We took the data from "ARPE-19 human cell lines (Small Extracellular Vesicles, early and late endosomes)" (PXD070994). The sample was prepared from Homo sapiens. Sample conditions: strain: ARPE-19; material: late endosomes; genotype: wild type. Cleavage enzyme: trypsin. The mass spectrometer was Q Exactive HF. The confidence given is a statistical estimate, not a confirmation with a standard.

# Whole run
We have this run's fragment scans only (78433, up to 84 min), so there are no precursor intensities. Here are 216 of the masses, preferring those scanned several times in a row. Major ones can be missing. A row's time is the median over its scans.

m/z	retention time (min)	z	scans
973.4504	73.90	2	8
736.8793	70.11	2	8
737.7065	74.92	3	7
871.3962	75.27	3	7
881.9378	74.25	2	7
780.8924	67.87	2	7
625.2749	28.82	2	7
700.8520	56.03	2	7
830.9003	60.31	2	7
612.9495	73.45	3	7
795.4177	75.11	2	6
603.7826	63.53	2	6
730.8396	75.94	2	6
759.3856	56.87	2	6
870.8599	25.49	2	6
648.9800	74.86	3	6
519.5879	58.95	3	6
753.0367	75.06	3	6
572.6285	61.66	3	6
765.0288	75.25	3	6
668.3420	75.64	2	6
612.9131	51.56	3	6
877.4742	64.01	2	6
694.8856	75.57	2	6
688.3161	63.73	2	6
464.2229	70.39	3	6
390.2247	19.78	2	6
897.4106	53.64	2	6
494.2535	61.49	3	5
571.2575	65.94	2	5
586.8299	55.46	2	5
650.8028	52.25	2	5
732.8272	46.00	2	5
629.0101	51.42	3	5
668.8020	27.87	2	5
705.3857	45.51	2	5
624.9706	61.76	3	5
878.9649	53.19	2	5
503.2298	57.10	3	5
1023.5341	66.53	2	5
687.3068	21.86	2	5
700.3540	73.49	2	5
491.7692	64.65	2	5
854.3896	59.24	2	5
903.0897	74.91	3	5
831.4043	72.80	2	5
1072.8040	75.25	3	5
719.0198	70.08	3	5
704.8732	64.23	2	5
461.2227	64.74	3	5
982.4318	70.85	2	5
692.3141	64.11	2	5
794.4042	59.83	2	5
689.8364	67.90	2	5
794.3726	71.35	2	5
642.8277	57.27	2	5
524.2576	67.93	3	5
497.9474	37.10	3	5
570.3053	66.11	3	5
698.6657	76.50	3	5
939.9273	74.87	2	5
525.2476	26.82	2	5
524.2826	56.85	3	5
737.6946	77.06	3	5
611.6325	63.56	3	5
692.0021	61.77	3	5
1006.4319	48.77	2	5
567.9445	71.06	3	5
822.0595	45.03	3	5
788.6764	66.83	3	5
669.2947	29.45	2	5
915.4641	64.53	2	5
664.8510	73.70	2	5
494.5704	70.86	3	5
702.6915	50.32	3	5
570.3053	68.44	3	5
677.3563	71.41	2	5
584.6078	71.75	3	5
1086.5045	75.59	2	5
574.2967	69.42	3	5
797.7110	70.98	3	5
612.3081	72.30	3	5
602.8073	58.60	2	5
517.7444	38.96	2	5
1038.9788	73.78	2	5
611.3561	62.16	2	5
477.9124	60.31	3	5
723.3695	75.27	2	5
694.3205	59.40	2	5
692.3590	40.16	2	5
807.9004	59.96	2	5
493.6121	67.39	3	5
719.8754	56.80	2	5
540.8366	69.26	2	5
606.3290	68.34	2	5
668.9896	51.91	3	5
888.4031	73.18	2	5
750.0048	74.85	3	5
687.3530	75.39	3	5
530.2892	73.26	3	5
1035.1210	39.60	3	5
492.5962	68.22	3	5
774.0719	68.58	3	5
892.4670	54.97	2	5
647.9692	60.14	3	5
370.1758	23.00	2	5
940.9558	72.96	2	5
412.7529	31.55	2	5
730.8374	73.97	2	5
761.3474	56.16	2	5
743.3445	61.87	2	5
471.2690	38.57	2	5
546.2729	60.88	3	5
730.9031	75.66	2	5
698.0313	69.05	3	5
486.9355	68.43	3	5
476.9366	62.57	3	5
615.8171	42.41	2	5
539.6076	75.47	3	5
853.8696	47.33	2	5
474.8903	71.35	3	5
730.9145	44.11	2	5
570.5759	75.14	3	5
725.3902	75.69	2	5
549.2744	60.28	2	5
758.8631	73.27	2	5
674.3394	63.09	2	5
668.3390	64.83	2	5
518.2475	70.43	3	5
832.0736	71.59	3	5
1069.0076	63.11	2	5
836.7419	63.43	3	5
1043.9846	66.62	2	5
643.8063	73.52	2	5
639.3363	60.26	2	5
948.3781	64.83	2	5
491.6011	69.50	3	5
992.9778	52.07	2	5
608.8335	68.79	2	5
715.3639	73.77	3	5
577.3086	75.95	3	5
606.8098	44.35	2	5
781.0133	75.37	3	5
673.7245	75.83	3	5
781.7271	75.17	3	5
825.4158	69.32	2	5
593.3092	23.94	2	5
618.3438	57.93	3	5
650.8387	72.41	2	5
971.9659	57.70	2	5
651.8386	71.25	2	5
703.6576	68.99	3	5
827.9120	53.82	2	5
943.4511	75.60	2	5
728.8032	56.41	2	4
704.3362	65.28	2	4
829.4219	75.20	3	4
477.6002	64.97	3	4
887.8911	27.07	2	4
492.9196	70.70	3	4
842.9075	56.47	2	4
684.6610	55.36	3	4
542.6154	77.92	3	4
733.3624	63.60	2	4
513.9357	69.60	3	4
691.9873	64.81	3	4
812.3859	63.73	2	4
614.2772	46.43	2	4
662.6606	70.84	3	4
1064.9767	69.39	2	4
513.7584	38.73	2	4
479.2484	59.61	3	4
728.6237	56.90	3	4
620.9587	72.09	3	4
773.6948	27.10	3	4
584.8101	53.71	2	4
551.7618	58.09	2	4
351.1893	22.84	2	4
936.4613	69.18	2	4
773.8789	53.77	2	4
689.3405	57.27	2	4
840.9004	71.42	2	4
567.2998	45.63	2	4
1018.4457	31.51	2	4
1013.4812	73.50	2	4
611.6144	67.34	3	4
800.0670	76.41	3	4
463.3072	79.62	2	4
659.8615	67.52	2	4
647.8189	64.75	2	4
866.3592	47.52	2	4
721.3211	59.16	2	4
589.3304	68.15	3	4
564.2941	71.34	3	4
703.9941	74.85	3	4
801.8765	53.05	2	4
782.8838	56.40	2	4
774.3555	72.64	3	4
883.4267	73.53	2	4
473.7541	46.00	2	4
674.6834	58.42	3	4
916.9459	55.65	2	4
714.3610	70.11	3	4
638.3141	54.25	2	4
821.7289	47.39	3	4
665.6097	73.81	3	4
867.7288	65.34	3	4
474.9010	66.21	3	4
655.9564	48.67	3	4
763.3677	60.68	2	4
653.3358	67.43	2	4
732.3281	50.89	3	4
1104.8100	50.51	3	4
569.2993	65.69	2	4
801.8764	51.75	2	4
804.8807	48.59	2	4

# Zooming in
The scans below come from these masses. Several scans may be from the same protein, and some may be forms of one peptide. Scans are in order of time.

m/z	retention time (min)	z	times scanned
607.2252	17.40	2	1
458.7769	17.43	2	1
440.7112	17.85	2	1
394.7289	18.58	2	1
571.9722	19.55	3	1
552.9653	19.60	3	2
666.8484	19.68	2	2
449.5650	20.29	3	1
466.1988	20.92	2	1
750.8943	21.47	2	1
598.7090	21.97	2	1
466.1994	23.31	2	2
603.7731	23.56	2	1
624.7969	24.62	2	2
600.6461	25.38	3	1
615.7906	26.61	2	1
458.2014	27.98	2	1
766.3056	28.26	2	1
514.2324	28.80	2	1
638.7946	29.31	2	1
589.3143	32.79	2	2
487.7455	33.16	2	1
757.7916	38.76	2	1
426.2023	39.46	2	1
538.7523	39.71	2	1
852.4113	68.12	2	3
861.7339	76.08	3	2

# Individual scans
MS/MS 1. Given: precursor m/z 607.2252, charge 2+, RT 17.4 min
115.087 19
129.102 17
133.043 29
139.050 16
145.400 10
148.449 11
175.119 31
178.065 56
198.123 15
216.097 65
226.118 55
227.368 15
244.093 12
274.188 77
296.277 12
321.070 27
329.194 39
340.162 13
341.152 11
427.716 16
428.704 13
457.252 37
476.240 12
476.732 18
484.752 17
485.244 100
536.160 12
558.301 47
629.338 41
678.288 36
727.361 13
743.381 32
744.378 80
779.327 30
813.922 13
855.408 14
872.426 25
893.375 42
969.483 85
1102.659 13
Identified fragments: 274.188: y2, 893.375: y7, 678.288: y5, 175.119: y1, 133.043: a1, 321.070: b2, 536.160: b4
Sequences that fit:
#1 C(cam)C(cam)NTC(cam)EDVR (near certain)
Protein: Endoplasmic reticulum-Golgi intermediate compartment protein 3 (ERGIC3, Q9Y282)
Probable co-eluting peptide: NEPQNATGAPGR/2 at m/z 606.29, with 244.093: b2, 329.194: y3, 457.252: y5, 558.301: y6, 629.338: y7, 743.381: y8

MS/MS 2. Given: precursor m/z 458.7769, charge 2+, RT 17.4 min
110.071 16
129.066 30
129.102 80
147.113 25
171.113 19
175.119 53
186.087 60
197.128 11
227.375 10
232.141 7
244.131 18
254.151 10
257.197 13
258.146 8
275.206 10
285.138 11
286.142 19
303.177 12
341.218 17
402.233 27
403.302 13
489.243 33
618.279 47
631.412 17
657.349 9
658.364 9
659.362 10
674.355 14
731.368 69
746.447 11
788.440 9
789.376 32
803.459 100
Identified fragments: 803.459: y7, 129.102: y1-H2O, 402.233: y7++, 147.113: y1, 171.113: b2, 286.142: b3, 631.412: y5, 257.197: y2-H2O, 403.302: y3, 746.447: y6, 275.206: y2, 258.146: a3
Sequences that fit:
#1 IGDLDKKK (near certain)
Protein: Gamma-aminobutyric acid receptor-associated protein (GABARAP, O95166)

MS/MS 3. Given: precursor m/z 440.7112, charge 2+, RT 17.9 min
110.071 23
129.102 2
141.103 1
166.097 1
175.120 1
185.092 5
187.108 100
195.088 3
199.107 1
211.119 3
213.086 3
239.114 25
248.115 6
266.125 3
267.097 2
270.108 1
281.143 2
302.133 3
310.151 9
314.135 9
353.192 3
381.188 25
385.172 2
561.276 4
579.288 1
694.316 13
Identified fragments: 187.108: y2, 239.114: b2, 381.188: b4, 110.071: imm. H, 694.316: b7, 314.135: int. PTD, 310.151: b3, 185.092: int. DP-CO, 561.276: b6-H2O, 211.119: a2, 302.133: y3, 213.086: int. DP, 353.192: a4, 385.172: y4-H2O, 281.143: b6-H2O++, 199.107: int. PT, 579.288: b6
Sequences that fit:
#1 HTAAPTDPA (near certain)
Protein: Proteolipid protein 2 (PLP2, Q04941)

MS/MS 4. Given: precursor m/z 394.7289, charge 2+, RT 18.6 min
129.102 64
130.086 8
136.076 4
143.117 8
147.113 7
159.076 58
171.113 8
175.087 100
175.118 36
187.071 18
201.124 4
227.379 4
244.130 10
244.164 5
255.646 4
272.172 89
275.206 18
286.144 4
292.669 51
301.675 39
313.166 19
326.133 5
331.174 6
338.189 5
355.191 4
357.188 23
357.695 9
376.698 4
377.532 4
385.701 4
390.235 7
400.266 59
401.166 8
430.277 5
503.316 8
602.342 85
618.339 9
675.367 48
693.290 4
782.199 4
Relative to scan 2, this peptide measures about 128.10 Da lighter. The peaks in common include scan 2's b2, b3, y1 and y2. Shifted by that mass, divided by the ion's charge: that scan's y5 to 503.316 (y4 here), y6 to 618.339 (y5 here), y7 to 675.367 (y6 here), y7++ to 338.189 (y6++ here).
Identified fragments: 129.102: y1-H2O, 675.367: y6, 313.166: b6-NH3++, 275.206: y2, 618.339: y5, 143.117: a2, 503.316: y4, 130.086: y1-NH3, 171.113: b2, 147.113: y1, 390.235: y3, 338.189: y6++, 286.144: b3
Sequences that fit:
#1 IGDLDKK (near certain)
Protein: Gamma-aminobutyric acid receptor-associated protein (GABARAP, O95166)

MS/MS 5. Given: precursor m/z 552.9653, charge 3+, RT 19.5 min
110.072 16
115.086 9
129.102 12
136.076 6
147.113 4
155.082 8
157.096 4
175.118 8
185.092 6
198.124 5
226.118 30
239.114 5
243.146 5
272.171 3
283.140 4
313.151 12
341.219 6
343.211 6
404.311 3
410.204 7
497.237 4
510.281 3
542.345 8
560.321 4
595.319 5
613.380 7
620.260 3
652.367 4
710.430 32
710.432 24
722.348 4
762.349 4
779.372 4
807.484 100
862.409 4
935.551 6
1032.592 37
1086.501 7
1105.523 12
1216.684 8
Identified fragments: 807.484: y8, 1032.592: y11, 710.430: y7, 226.118: b3, 313.151: int. PQS, 542.345: y5, 175.118: y1, 1216.684: y13, 155.082: int. GP, 410.204: int. PQSP, 613.380: y6, 935.551: y10, 185.092: int. SP, 343.211: y3, 198.124: a3, 762.349: b9-NH3, 497.237: int. PQSPS, 652.367: y14++, 779.372: b9, 560.321: y12++, 283.140: int. GPQ, 157.096: int. SP-CO, 722.348: b8, 510.281: y16+++
Sequences that fit:
#1 AGPQSPSPGAPPAAKPAR (near certain)
Protein: Tetraspanin-10 (TSPAN10, Q9H1Z9)

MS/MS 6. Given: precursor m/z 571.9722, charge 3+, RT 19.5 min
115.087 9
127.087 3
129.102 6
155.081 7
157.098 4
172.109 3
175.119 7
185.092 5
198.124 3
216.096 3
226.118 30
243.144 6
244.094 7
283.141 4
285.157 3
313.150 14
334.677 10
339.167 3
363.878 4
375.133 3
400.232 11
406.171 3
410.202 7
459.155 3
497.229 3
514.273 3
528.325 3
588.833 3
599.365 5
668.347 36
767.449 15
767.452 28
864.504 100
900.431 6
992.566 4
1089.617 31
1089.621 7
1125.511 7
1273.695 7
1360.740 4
Against scan 5, this peptide measures about 57.02 Da heavier. Shared peaks include scan 5's b3. Shifted by that mass: that scan's y3 to 400.232 (y4 here), y5 to 599.365 (y6 here), y7 to 767.452 (y8 here), y8 to 864.504 (y9 here), y10 to 992.566 (y11 here).
Identified fragments: 864.504: y9, 1089.617: y12, 226.118: b3, 767.452: y8, 313.150: int. PQS, 400.232: y4, 410.202: int. PQSP, 1273.695: y14, 155.081: int. GP, 185.092: int. SP, 599.365: y6, 157.098: int. SP-CO, 1360.740: y15, 283.141: int. GPQ, 992.566: y11, 216.096: int. QS, 588.833: y13++, 198.124: a3, 127.087: int. GP-CO, 528.325: y5, 339.167: int. PSPG
Sequences that fit:
#1 AGPQSPSPGAPPAAKPARG (near certain)
Protein: Tetraspanin-10 (TSPAN10, Q9H1Z9)

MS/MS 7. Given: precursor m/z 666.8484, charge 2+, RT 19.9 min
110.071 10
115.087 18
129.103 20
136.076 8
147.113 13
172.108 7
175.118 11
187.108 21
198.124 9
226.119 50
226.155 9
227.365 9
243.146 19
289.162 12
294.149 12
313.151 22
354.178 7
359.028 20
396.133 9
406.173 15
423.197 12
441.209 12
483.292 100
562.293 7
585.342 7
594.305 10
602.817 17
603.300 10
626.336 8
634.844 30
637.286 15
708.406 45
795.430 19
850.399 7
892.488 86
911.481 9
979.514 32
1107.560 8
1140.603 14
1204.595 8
Relative to scan 5, the neutral mass is about 324.19 Da lighter. Recurring here: that scan's b3. Shifted by that mass: that scan's y8 to 483.292 (y5 here), y11 to 708.406 (y8 here), y13 to 892.488 (y10 here).
Identified fragments: 483.292: y5, 892.488: y10, 226.119: b3, 708.406: y8, 979.514: y11, 313.151: int. PQS, 129.103: y1-H2O, 795.430: y9, 602.817: y13++, 147.113: y1, 423.197: b5-H2O, 441.209: b5, 594.305: y13-NH3++, 198.124: a3, 1107.560: y12, 354.178: b4, 850.399: b10
Sequences that fit:
#1 AGPQSPSPGAPPAAK (near certain)
Protein: Tetraspanin-10 (TSPAN10, Q9H1Z9)

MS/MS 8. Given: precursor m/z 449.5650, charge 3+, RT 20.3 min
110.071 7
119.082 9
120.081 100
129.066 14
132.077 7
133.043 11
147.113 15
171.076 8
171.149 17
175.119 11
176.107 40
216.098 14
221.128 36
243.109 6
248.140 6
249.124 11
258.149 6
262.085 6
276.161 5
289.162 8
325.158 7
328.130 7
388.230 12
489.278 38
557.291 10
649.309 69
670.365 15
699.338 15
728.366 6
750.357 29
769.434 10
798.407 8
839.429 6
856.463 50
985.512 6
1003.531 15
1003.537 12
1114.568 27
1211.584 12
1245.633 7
Identified fragments: 120.081: imm. F, 856.463: y7, 1114.568: y9-NH3, 670.365: y5, 147.113: y1, 1003.531: y8, 216.098: b2, 557.291: y9-H2O++, 769.434: y6, 1245.633: y10, 110.071: imm. H, 243.109: int. NQ, 985.512: y8-H2O, 839.429: y7-NH3
Sequences that fit:
#1 TNQFSVTRHEK (near certain)
Protein: Endoplasmic reticulum-Golgi intermediate compartment protein 3 (ERGIC3, Q9Y282)
Probable co-eluting peptide: FTC(cam)TVNR/2 at m/z 449.22, with 175.119: y1, 249.124: b2, 289.162: y2, 388.230: y3, 489.278: y4, 649.309: y5, 750.357: y6

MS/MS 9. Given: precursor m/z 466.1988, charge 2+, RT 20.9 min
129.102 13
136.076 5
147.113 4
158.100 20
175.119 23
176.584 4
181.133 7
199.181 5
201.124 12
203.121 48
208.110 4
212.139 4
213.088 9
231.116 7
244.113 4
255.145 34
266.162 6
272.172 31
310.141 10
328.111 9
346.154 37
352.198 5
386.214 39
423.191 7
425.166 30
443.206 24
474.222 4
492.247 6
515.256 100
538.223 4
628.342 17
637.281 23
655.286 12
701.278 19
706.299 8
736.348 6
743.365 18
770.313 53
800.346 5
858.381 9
Identified fragments: 203.121: a2, 637.281: y5-CH4SO, 701.278: y5, 129.102: y1-H2O, 423.191: y3, 231.116: b2, 736.348: y6-CH4SO, 800.346: y6, 136.076: imm. Y, 147.113: y1, 538.223: y4, 474.222: y4-CH4SO
Sequences that fit:
#1 MVYDM(ox)EK (very likely)
Protein: Nicastrin (NCSTN, Q92542)

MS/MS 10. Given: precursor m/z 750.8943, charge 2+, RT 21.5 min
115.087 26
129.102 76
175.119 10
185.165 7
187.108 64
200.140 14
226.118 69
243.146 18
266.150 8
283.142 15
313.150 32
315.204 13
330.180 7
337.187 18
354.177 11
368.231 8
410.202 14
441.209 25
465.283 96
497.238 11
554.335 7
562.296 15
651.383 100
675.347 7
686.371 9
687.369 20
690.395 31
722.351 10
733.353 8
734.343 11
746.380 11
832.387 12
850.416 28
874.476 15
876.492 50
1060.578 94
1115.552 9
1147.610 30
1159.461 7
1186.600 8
Relative to scan 5, the neutral mass is about 156.10 Da lighter. Shared peaks include that scan's b3 and b8. Shifted by that mass: that scan's y3 to 187.108 (y2 here), y7 to 554.335 (y6 here), y8 to 651.383 (y7 here), y11 to 876.492 (y10 here), y13 to 1060.578 (y12 here).
Identified fragments: 651.383: y7, 465.283: int. PPAAK, 1060.578: y12, 226.118: b3, 187.108: y2, 876.492: y10, 313.150: int. PQS, 1147.610: y13, 850.416: b10, 441.209: b5, 337.187: int. APPA, 283.142: int. GPQ, 200.140: int. AK, 410.202: int. PQSP, 315.204: y3, 832.387: b10-H2O, 354.177: b4, 497.238: int. PQSPS, 722.351: b8, 1115.552: b13, 266.150: int. APP, 368.231: y4-H2O, 554.335: y6
Sequences that fit:
#1 AGPQSPSPGAPPAAKPA (near certain)
Protein: Tetraspanin-10 (TSPAN10, Q9H1Z9)

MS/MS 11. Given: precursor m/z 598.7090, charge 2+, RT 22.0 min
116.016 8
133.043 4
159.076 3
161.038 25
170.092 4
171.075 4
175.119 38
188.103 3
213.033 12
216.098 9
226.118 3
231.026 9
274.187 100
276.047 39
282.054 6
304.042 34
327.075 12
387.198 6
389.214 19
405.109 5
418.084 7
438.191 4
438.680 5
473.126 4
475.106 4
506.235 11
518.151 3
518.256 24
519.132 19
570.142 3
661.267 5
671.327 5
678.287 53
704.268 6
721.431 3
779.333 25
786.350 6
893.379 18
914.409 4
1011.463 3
Relative to scan 1, this peptide measures about 17.03 Da lighter. Recurring here: scan 1's y1, y2 and y5. Moved by the same mass: that scan's b4 to 519.132.
Identified fragments: 274.187: y2, 678.287: y5, 175.119: y1, 779.333: y6, 518.256: y4, 519.132: b4, 389.214: y3, 418.084: b3, 438.680: y7++, 405.109: int. C(cam)ED, 661.267: y5-NH3, 133.043: a1
Sequences that fit:
#1 C(cam)C(cam)N(-nh3)TC(cam)EDVR (very likely)
Protein: Endoplasmic reticulum-Golgi intermediate compartment protein 3 (ERGIC3, Q9Y282)

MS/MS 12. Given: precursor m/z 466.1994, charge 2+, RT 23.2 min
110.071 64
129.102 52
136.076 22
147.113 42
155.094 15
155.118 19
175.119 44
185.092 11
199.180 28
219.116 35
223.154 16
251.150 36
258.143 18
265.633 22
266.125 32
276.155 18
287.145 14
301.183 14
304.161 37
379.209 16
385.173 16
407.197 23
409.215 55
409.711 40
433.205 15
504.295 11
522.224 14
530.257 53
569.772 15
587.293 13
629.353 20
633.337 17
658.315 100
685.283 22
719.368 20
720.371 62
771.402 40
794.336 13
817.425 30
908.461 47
Identified fragments: 129.102: y1-H2O, 147.113: y1, 219.116: a2, 407.197: y3, 136.076: imm. Y, 685.283: y5, 258.143: y2-H2O, 276.155: y2, 522.224: y4
Sequences that fit:
#1 M(ox)VYDMEK (near certain)
Protein: Nicastrin (NCSTN, Q92542)

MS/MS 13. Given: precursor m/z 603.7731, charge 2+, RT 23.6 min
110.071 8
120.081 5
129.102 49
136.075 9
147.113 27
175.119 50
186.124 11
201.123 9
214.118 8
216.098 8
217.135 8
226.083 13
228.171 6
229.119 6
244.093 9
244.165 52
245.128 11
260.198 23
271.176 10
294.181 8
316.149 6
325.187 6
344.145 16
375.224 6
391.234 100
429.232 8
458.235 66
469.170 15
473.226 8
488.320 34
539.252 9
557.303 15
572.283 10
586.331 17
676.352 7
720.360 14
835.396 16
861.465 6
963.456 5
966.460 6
Identified fragments: 458.235: y4, 175.119: y1, 835.396: y7, 557.303: y5, 469.170: b4-H2O, 720.360: y6, 226.083: b2-H2O, 244.093: b2, 136.075: imm. Y, 539.252: y9++, 473.226: y8-H2O++, 216.098: a2, 963.456: y8
Sequences that fit:
#1 ENQDYVPGER (near certain)
Protein: Plexin-B1 (PLXNB1, O43157)

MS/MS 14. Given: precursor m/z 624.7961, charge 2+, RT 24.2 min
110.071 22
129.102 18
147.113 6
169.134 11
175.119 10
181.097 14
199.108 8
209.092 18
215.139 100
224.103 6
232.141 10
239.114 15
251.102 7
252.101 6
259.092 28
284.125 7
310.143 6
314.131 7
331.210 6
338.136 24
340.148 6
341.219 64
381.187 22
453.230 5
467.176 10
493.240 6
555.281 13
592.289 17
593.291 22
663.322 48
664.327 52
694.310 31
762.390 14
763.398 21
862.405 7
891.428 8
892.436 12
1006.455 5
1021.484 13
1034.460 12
Relative to scan 3, this peptide measures about 368.17 Da heavier. Recurring here: scan 3's b2, b4 and b7. Shifted by that mass: that scan's y2 to 555.281 (y6 here).
Identified fragments: 215.139: y2, 694.310: b7, 381.187: b4, 110.071: imm. H, 239.114: b2, 555.281: y6, 1034.460: b11, 862.405: b9, 284.125: int. DPA, 1006.455: a11
Sequences that fit:
#1 HTAAPTDPADGPV (very likely)
Protein: Proteolipid protein 2 (PLP2, Q04941)
Probable co-eluting peptide: EPEEVATC(cam)VGR/2 at m/z 623.79, with 175.119: y1, 232.141: y2, 331.210: y3, 592.289: y5, 663.322: y6, 762.390: y7

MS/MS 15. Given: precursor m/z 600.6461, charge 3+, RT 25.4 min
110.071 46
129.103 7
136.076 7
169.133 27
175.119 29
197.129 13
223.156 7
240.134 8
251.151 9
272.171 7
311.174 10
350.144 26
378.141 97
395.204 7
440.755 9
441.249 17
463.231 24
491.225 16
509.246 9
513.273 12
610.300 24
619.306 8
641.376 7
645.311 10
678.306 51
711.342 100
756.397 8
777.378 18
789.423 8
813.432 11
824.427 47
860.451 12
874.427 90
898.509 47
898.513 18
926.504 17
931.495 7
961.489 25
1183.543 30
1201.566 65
Identified fragments: 874.427: y8, 678.306: y6, 175.119: y1, 777.378: y7, 898.513: a8, 926.504: b8, 513.273: b4, 813.432: b7, 756.397: b6, 641.376: b5
Sequences that fit:
#1 QRLDKDGIPVSSEAER (near certain)
Protein: Endoplasmic reticulum-Golgi intermediate compartment protein 3 (ERGIC3, Q9Y282)

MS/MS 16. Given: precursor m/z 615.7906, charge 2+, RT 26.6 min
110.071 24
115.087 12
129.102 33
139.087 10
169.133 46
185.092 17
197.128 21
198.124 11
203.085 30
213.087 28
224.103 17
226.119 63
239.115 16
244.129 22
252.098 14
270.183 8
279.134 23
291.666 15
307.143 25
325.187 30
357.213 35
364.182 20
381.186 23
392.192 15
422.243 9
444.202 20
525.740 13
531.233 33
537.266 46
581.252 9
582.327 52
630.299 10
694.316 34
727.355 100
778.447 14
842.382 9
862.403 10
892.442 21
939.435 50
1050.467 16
Identified fragments: 537.266: y6, 694.316: b7, 110.071: imm. H, 381.186: b4, 197.128: y2-H2O, 239.115: b2, 862.403: b9
Sequences that fit:
#1 HTAAPTDPAD(-h2o)GPV (long shot)
Protein: Proteolipid protein 2 (PLP2, Q04941), if the peptide is right

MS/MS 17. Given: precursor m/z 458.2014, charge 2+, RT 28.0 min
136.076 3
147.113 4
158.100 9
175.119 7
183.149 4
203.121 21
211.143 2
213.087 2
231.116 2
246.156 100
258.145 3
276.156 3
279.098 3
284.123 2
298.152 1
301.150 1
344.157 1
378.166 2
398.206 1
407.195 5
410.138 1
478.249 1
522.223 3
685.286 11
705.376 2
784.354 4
Relative to scan 9, this peptide measures about 15.99 Da lighter. Shared peaks include that scan's b2 and y1. Moved by the same mass: that scan's y3 to 407.195, y4 to 522.223, y5 to 685.286, y6 to 784.354.
Identified fragments: 203.121: a2, 685.286: y5, 407.195: y3, 147.113: y1, 784.354: y6, 522.223: y4, 258.145: y2-H2O, 276.156: y2, 136.076: imm. Y, 231.116: b2, 378.166: int. VYD, 410.138: int. YDM
Sequences that fit:
#1 MVYDMEK (near certain)
Protein: Nicastrin (NCSTN, Q92542)

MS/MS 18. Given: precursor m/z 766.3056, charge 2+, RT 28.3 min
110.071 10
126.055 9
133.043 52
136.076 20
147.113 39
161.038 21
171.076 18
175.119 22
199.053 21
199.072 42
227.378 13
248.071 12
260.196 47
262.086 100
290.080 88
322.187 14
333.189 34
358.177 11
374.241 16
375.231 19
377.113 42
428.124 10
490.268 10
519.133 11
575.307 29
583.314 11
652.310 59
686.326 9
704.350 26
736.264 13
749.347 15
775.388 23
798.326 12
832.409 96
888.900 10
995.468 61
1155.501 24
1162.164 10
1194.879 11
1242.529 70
Identified fragments: 262.086: a2, 832.409: y8, 290.080: b2, 1242.529: y11, 995.468: y9, 133.043: a1, 260.196: y2, 377.113: b3, 147.113: y1, 575.307: y5, 704.350: y6, 1155.501: y10, 775.388: y7, 136.076: imm. Y, 375.231: y3, 248.071: int. SC(cam), 519.133: b4-H2O, 686.326: y6-H2O
Sequences that fit:
#1 C(cam)ESC(cam)YGAEAEDIK (near certain)
Protein: Endoplasmic reticulum-Golgi intermediate compartment protein 3 (ERGIC3, Q9Y282)

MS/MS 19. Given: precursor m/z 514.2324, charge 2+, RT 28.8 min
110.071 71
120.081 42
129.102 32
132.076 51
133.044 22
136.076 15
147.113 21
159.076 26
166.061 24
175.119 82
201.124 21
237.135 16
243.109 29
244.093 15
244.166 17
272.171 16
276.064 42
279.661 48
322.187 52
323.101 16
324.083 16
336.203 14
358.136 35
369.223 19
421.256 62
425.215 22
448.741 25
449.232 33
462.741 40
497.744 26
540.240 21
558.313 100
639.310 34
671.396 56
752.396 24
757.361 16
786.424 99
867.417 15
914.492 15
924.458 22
Identified fragments: 175.119: y1, 276.064: b2, 639.310: y5, 752.396: y6, 425.215: y3, 133.044: a1, 540.240: y4, 136.076: imm. Y, 867.417: y7
Sequences that fit:
#1 C(cam)DIVDYSR (very likely)
Protein: Very long chain fatty acid elongase 7 (ELOVL7, A1L3X0)

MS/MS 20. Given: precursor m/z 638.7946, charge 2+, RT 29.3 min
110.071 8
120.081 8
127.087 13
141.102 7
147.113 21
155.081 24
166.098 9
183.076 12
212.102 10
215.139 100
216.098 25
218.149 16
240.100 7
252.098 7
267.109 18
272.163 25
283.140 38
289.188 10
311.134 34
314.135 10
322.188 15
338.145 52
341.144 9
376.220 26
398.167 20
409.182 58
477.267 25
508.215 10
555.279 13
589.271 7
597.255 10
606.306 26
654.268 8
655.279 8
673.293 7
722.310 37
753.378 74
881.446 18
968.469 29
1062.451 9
Relative to scan 14, the neutral mass is about 28.00 Da heavier. Recurring here: that scan's y2 and y6. Moved by the same mass: that scan's b2 to 267.109, b4 to 409.182, b7 to 722.310, b11 to 1062.451.
Identified fragments: 215.139: y2, 409.182: b4, 338.145: b3, 722.310: b7, 272.163: y3, 267.109: b2, 555.279: y6, 314.135: int. PTD, 597.255: int. PTDPAD, 1062.451: b11, 341.144: int. PADG, 110.071: imm. H, 589.271: b6-H2O
Sequences that fit:
#1 (fo)-HTAAPTDPADGPV (very likely)
Protein: Proteolipid protein 2 (PLP2, Q04941)

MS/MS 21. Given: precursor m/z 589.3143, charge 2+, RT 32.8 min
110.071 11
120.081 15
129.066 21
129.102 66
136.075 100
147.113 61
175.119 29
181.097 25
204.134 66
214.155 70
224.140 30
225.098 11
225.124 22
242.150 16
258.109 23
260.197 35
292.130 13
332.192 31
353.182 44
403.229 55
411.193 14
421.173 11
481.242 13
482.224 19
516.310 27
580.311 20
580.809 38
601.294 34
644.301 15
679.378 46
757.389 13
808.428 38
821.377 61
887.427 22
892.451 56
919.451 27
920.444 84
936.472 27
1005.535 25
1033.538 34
Identified fragments: 136.075: imm. Y, 214.155: a2, 204.134: y2, 129.102: y1-H2O, 147.113: y1, 403.229: y4, 679.378: y6, 353.182: b3-NH3, 332.192: y3, 224.140: b2-H2O, 919.451: y8-NH3, 936.472: y8, 516.310: y5, 258.109: int. QE, 225.124: b2-NH3, 580.311: prec-H2O++, 482.224: b4-NH3, 242.150: b2, 644.301: b5-H2O, 481.242: b4-H2O, 757.389: b6-H2O, 421.173: int. QEY
Sequences that fit:
#1 QLQEYLAQGK (near certain)
Protein: Vesicle transport protein SFT2C (SFT2D3, Q587I9)

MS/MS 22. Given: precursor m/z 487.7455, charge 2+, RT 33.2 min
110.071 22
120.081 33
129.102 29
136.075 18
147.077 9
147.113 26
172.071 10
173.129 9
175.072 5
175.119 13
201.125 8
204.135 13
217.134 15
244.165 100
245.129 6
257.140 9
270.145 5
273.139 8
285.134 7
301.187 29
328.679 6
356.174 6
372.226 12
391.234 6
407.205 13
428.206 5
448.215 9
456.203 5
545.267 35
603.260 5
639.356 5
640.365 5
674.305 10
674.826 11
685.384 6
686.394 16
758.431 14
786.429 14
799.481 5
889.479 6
Identified fragments: 120.081: imm. F, 301.187: y3, 129.102: y1-H2O, 147.113: y1, 110.071: imm. H, 204.135: y2, 372.226: y4, 172.071: b2, 674.305: b6, 328.679: y6++, 356.174: int. HFA, 603.260: b5, 456.203: b4, 428.206: a4
Sequences that fit:
#1 GNFHFAPGK (near certain)
Protein: Endoplasmic reticulum-Golgi intermediate compartment protein 3 (ERGIC3, Q9Y282)

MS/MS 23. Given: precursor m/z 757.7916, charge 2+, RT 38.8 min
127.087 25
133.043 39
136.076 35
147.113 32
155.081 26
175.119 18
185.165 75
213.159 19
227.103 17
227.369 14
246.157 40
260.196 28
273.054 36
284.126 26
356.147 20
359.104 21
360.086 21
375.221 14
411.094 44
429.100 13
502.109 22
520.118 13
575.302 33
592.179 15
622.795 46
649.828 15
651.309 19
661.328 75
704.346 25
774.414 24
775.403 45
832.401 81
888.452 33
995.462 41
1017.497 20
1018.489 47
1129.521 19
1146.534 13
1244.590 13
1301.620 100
Compared with scan 18, this peptide measures about 17.03 Da lighter. The peaks in common include scan 18's y1, y2, y5, y6, y8 and y9. Moved by the same mass: that scan's b2 to 273.054, b3 to 360.086.
Identified fragments: 832.401: y8, 995.462: y9, 133.043: imm. C(cam), 273.054: b2, 136.076: imm. Y, 575.302: y5, 147.113: y1, 260.196: y2, 704.346: y6, 502.109: b4-H2O, 360.086: b3, 375.221: y3, 520.118: b4
Sequences that fit:
#1 C(pyrocam)ESC(cam)YGAEAEDIK (likely)
Protein: Endoplasmic reticulum-Golgi intermediate compartment protein 3 (ERGIC3, Q9Y282), if the peptide is right

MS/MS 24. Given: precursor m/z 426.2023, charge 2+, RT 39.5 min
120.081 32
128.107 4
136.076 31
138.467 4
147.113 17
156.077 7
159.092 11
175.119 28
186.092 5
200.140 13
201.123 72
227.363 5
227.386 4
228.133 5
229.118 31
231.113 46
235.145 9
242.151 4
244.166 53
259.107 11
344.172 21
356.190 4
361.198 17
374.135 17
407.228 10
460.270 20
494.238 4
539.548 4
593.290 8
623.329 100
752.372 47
Identified fragments: 244.166: y2, 231.113: a2, 120.081: imm. F, 136.076: imm. Y, 147.113: y1, 374.135: b3, 259.107: b2, 407.228: y3, 593.290: y5
Sequences that fit:
#1 (pyro)-QFDAYPK (near certain)
Protein: Endoplasmic reticulum-Golgi intermediate compartment protein 3 (ERGIC3, Q9Y282)

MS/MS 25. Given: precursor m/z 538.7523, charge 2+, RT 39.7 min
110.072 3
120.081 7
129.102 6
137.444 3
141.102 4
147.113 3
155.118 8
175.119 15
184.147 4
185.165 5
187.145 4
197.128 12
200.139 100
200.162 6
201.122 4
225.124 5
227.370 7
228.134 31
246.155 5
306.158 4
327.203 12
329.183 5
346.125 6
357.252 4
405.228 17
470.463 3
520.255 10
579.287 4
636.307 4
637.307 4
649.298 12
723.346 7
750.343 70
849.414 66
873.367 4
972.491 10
Identified fragments: 175.119: y1, 197.128: a2, 723.346: y7, 120.081: imm. F, 246.155: y2, 225.124: b2, 579.287: y5, 636.307: y6
Sequences that fit:
#1 (pyro)-QLESGGFEAR (very likely)
Protein: Exocyst complex component 8 (EXOC8, Q8IYI6)
Probable co-eluting peptide: NLVTEDVMR/2 at m/z 538.77, with 228.134: b2, 306.158: y2, 327.203: b3, 405.228: y3, 520.255: y4, 649.298: y5, 750.343: y6, 849.414: y7

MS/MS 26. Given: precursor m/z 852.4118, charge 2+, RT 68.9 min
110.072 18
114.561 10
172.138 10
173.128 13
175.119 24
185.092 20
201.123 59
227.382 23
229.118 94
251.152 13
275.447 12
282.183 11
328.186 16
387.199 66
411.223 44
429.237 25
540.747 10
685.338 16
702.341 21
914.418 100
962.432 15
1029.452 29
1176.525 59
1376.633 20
Identified fragments: 914.418: y8, 229.118: b2, 387.199: y3, 1176.525: y10, 201.123: a2, 411.223: b4-H2O, 1029.452: y9, 429.237: b4, 175.119: y1, 702.341: y6, 1376.633: y12, 328.186: b3
Sequences that fit:
#1 VEVTVFDPDSLDPDR (near certain)
Protein: Endoplasmic reticulum-Golgi intermediate compartment protein 3 (ERGIC3, Q9Y282)

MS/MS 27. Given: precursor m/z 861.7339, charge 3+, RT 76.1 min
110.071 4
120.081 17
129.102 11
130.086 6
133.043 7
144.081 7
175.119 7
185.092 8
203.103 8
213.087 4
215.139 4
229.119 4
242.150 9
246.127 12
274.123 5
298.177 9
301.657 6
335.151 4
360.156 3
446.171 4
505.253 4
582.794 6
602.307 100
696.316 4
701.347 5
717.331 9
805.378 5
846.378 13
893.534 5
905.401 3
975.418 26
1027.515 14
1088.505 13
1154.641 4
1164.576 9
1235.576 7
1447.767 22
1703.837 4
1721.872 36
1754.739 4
Identified fragments: 602.307: y5, 975.418: y8, 120.081: imm. F, 1088.505: y9, 846.378: y7, 246.127: int. IC(cam)-CO, 717.331: y6, 298.177: b3-H2O, 242.150: int. LQ, 185.092: b2-H2O, 203.103: b2, 175.119: y1, 133.043: imm. C(cam), 1235.576: y10, 301.657: y5++, 274.123: int. IC(cam), 701.347: b6, 1754.739: y14, 213.087: int. PD, 215.139: int. TL, 335.151: y2, 505.253: y4, 360.156: int. PDF
Sequences that fit:
#1 TTLQQEKPDFC(cam)FLEEDPGIC(cam)R (near certain)
Protein: Tissue factor pathway inhibitor (TFPI, P10646)

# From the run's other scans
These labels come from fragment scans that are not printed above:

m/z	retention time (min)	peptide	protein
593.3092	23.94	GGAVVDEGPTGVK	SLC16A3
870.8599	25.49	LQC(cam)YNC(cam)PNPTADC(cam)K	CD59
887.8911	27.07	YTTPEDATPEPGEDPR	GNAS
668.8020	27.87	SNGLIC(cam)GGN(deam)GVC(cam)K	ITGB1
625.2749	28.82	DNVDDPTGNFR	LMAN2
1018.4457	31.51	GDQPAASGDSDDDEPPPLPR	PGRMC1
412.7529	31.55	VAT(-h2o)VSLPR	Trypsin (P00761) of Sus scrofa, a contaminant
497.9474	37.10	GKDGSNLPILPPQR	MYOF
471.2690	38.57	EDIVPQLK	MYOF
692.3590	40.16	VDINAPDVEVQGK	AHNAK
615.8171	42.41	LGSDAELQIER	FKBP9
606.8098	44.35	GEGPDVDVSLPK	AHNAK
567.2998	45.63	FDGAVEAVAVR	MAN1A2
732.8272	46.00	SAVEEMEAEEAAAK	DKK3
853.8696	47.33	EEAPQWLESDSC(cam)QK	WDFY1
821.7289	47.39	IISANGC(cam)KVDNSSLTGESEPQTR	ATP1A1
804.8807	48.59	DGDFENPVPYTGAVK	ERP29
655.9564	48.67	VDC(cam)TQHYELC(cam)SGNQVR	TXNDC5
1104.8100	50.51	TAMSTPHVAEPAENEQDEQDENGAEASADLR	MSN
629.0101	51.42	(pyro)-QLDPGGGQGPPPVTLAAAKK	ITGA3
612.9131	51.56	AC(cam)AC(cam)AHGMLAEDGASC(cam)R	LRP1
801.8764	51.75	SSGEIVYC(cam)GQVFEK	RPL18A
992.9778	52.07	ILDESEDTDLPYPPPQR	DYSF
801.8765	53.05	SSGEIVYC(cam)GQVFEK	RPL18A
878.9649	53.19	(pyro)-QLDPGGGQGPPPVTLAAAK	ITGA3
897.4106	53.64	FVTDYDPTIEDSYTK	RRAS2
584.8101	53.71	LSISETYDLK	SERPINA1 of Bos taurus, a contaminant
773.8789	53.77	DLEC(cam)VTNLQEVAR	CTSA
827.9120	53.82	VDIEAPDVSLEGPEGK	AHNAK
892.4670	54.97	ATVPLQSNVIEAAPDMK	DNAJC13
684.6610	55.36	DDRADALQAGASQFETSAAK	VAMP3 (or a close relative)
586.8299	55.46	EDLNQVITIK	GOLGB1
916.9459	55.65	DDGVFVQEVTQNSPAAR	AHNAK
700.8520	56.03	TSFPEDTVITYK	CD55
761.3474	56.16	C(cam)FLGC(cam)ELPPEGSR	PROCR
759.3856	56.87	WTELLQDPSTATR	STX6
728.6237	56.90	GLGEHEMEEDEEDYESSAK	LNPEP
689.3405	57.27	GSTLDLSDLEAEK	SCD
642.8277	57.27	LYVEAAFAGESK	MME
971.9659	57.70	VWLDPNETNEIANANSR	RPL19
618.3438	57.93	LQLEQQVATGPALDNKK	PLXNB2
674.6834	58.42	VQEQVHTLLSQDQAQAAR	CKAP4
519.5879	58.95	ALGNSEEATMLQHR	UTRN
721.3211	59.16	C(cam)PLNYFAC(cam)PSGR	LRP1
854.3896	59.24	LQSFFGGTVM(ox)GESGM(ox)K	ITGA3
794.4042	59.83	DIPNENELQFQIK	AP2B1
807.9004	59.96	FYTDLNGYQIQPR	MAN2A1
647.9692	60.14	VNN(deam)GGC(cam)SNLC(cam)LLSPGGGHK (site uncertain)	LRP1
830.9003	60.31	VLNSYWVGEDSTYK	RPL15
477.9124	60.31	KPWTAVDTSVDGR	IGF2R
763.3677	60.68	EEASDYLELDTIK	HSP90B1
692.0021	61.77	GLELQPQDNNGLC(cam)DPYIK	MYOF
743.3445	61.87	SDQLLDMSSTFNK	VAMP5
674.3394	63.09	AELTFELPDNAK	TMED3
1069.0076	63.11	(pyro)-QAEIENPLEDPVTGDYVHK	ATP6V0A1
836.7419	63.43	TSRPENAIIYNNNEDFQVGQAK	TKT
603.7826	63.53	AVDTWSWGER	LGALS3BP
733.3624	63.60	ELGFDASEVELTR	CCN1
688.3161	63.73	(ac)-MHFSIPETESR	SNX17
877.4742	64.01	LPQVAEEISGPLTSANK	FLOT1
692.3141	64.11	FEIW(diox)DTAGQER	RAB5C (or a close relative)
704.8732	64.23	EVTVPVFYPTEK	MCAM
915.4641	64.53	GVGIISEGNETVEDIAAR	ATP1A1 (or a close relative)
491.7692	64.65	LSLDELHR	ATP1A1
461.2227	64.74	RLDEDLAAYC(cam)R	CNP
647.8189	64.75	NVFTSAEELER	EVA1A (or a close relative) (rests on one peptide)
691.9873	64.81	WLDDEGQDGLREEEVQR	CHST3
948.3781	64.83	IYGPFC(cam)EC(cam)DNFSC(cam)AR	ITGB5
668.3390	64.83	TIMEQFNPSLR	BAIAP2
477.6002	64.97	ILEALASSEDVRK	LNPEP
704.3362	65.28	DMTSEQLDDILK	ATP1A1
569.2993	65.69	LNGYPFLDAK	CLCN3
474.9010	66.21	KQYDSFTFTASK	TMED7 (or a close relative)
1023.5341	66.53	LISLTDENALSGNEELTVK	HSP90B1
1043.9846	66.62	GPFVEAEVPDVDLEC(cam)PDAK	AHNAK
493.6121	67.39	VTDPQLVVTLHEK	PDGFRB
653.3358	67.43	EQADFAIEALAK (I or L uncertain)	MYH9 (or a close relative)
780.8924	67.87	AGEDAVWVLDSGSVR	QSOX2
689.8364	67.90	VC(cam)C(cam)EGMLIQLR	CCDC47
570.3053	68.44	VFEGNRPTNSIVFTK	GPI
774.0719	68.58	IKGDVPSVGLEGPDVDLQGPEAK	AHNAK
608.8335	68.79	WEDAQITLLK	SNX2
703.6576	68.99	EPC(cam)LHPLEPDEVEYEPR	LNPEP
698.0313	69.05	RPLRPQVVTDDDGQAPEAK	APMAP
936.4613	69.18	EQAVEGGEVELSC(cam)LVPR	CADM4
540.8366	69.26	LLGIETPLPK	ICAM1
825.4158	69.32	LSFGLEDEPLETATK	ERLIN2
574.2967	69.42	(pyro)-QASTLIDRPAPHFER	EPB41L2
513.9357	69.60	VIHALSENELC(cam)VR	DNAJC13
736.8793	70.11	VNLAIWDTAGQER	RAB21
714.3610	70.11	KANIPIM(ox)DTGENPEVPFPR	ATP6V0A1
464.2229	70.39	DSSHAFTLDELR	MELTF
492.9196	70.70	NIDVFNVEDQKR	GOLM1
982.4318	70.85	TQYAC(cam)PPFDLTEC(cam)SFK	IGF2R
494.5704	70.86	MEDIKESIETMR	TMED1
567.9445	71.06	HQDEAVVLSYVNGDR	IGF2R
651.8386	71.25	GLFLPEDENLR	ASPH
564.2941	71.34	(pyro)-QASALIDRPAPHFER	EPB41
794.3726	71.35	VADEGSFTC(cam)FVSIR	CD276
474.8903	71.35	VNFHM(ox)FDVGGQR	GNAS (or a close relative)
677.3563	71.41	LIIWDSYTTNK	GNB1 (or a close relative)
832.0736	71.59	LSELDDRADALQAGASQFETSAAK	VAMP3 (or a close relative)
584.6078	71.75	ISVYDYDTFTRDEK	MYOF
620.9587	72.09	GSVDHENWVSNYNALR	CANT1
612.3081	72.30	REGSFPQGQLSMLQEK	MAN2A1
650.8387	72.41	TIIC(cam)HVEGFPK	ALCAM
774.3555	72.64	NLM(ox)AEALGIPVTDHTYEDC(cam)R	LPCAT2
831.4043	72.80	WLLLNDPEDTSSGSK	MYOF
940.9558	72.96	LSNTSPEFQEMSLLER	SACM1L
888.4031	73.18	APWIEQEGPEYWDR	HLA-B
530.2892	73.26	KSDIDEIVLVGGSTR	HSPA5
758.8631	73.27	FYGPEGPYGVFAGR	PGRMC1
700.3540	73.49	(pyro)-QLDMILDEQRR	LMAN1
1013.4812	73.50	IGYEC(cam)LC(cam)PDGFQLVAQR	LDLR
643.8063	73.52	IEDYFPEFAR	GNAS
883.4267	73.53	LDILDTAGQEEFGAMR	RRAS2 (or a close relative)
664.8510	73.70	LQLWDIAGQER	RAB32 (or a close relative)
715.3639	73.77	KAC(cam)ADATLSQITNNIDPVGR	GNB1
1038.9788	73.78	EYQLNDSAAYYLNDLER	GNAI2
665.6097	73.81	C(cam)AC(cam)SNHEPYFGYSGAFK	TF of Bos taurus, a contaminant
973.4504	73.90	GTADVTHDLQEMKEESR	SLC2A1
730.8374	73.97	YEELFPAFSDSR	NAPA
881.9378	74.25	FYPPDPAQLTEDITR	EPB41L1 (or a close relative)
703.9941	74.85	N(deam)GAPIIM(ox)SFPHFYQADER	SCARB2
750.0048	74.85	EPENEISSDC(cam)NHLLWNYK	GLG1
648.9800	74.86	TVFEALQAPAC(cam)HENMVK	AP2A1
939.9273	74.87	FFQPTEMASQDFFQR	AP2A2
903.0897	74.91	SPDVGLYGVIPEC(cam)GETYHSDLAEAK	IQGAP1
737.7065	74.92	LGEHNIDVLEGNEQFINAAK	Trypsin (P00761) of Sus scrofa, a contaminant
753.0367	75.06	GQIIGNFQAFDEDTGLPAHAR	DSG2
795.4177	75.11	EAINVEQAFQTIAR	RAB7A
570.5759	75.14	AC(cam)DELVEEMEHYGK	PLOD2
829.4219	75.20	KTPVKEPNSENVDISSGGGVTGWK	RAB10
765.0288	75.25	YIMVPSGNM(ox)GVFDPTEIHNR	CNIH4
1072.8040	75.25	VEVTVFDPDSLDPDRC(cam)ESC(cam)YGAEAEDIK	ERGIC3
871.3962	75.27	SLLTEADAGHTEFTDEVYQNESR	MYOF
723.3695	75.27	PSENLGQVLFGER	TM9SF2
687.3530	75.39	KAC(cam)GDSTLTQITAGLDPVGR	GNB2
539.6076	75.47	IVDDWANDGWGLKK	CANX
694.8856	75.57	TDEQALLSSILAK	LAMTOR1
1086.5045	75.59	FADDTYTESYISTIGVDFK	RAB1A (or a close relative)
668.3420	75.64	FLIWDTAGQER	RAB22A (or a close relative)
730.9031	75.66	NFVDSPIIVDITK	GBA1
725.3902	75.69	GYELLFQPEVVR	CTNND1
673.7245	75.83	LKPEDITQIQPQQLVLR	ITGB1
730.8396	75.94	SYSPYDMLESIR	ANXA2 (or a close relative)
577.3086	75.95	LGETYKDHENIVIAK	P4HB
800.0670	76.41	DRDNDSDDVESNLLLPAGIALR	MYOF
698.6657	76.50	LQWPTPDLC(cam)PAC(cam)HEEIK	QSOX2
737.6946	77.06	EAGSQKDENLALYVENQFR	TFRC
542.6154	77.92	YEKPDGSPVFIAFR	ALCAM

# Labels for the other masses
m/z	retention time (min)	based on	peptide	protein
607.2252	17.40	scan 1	C(cam)C(cam)NTC(cam)EDVR	ERGIC3
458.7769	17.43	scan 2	IGDLDKKK	GABARAP
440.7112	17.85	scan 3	HTAAPTDPA	PLP2
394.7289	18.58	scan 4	IGDLDKK	GABARAP
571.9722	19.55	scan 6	AGPQSPSPGAPPAAKPARG	TSPAN10
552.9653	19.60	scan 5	AGPQSPSPGAPPAAKPAR	TSPAN10
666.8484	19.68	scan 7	AGPQSPSPGAPPAAK	TSPAN10
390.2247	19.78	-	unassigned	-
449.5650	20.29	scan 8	TNQFSVTRHEK	ERGIC3
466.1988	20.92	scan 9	MVYDM(ox)EK	NCSTN
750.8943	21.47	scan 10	AGPQSPSPGAPPAAKPA	TSPAN10
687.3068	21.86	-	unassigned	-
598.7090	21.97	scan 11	C(cam)C(cam)N(-nh3)TC(cam)EDVR	ERGIC3
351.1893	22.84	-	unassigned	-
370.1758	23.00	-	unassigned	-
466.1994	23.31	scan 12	M(ox)VYDMEK	NCSTN
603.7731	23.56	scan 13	ENQDYVPGER	PLXNB1
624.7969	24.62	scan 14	HTAAPTDPADGPV	PLP2
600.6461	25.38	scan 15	QRLDKDGIPVSSEAER	ERGIC3
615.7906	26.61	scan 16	HTAAPTDPAD(-h2o)GPV (only a guess)	PLP2, if the peptide is right
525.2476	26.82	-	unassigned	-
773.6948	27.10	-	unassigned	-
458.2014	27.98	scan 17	MVYDMEK	NCSTN
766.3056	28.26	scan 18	C(cam)ESC(cam)YGAEAEDIK	ERGIC3
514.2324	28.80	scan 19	C(cam)DIVDYSR	ELOVL7
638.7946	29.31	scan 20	(fo)-HTAAPTDPADGPV	PLP2
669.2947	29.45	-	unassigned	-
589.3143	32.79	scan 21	QLQEYLAQGK	SFT2D3
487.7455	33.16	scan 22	GNFHFAPGK	ERGIC3
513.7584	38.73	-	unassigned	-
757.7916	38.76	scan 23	C(pyrocam)ESC(cam)YGAEAEDIK (uncertain)	ERGIC3, if the peptide is right
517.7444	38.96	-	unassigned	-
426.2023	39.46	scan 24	(pyro)-QFDAYPK	ERGIC3
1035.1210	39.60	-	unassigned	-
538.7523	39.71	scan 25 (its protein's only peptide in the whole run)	(pyro)-QLESGGFEAR	EXOC8 (rests on one peptide)
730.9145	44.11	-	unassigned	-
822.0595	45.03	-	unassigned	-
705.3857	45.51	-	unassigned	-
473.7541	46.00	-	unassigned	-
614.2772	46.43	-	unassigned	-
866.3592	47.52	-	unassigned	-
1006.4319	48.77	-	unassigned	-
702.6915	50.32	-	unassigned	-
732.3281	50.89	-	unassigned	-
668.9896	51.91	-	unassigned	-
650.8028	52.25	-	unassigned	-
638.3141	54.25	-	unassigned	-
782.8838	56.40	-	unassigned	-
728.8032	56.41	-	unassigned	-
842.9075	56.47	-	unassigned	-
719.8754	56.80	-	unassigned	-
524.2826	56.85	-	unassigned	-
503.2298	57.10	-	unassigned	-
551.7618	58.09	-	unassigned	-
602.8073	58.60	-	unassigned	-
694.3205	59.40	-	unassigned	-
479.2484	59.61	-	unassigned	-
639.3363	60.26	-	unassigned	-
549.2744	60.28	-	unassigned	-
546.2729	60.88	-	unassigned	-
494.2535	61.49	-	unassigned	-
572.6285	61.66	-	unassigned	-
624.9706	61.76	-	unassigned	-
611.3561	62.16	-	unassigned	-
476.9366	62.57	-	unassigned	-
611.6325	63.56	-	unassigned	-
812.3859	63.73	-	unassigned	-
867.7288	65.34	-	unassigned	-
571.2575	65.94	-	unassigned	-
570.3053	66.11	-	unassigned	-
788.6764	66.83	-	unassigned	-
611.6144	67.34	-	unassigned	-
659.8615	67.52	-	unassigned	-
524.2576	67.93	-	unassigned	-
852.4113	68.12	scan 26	VEVTVFDPDSLDPDR	ERGIC3
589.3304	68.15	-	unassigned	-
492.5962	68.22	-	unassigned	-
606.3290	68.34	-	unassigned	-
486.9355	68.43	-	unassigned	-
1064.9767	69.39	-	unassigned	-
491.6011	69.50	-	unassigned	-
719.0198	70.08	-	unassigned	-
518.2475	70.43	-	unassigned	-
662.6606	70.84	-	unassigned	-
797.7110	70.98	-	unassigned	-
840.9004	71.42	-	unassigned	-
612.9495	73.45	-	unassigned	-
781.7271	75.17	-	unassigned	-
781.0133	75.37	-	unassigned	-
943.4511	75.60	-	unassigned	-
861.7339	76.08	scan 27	TTLQQEKPDFC(cam)FLEEDPGIC(cam)R	TFPI
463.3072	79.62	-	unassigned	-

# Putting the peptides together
- Scans 1, 8, 11, 15, 18, 22, 24 and 26: 7 peptides of Endoplasmic reticulum-Golgi intermediate compartment protein 3 (ERGIC3, Q9Y282). These scans cover residues 9-15, 106-121, 127-163, 212-220 and 297-307 of its 383 residues. Scan 23 may belong here too.
- Scans 2 and 4: 2 peptides of Gamma-aminobutyric acid receptor-associated protein (GABARAP, O95166). These scans cover residues 41-48 of its 117 residues.
- Scans 3, 14 and 20: 2 peptides of Proteolipid protein 2 (PLP2, Q04941). These scans cover residues 140-152 of its 152 residues. Scan 16 may belong here too.
- Scans 5, 6, 7 and 10: 4 peptides of Tetraspanin-10 (TSPAN10, Q9H1Z9). These scans cover residues 337-355 of its 355 residues.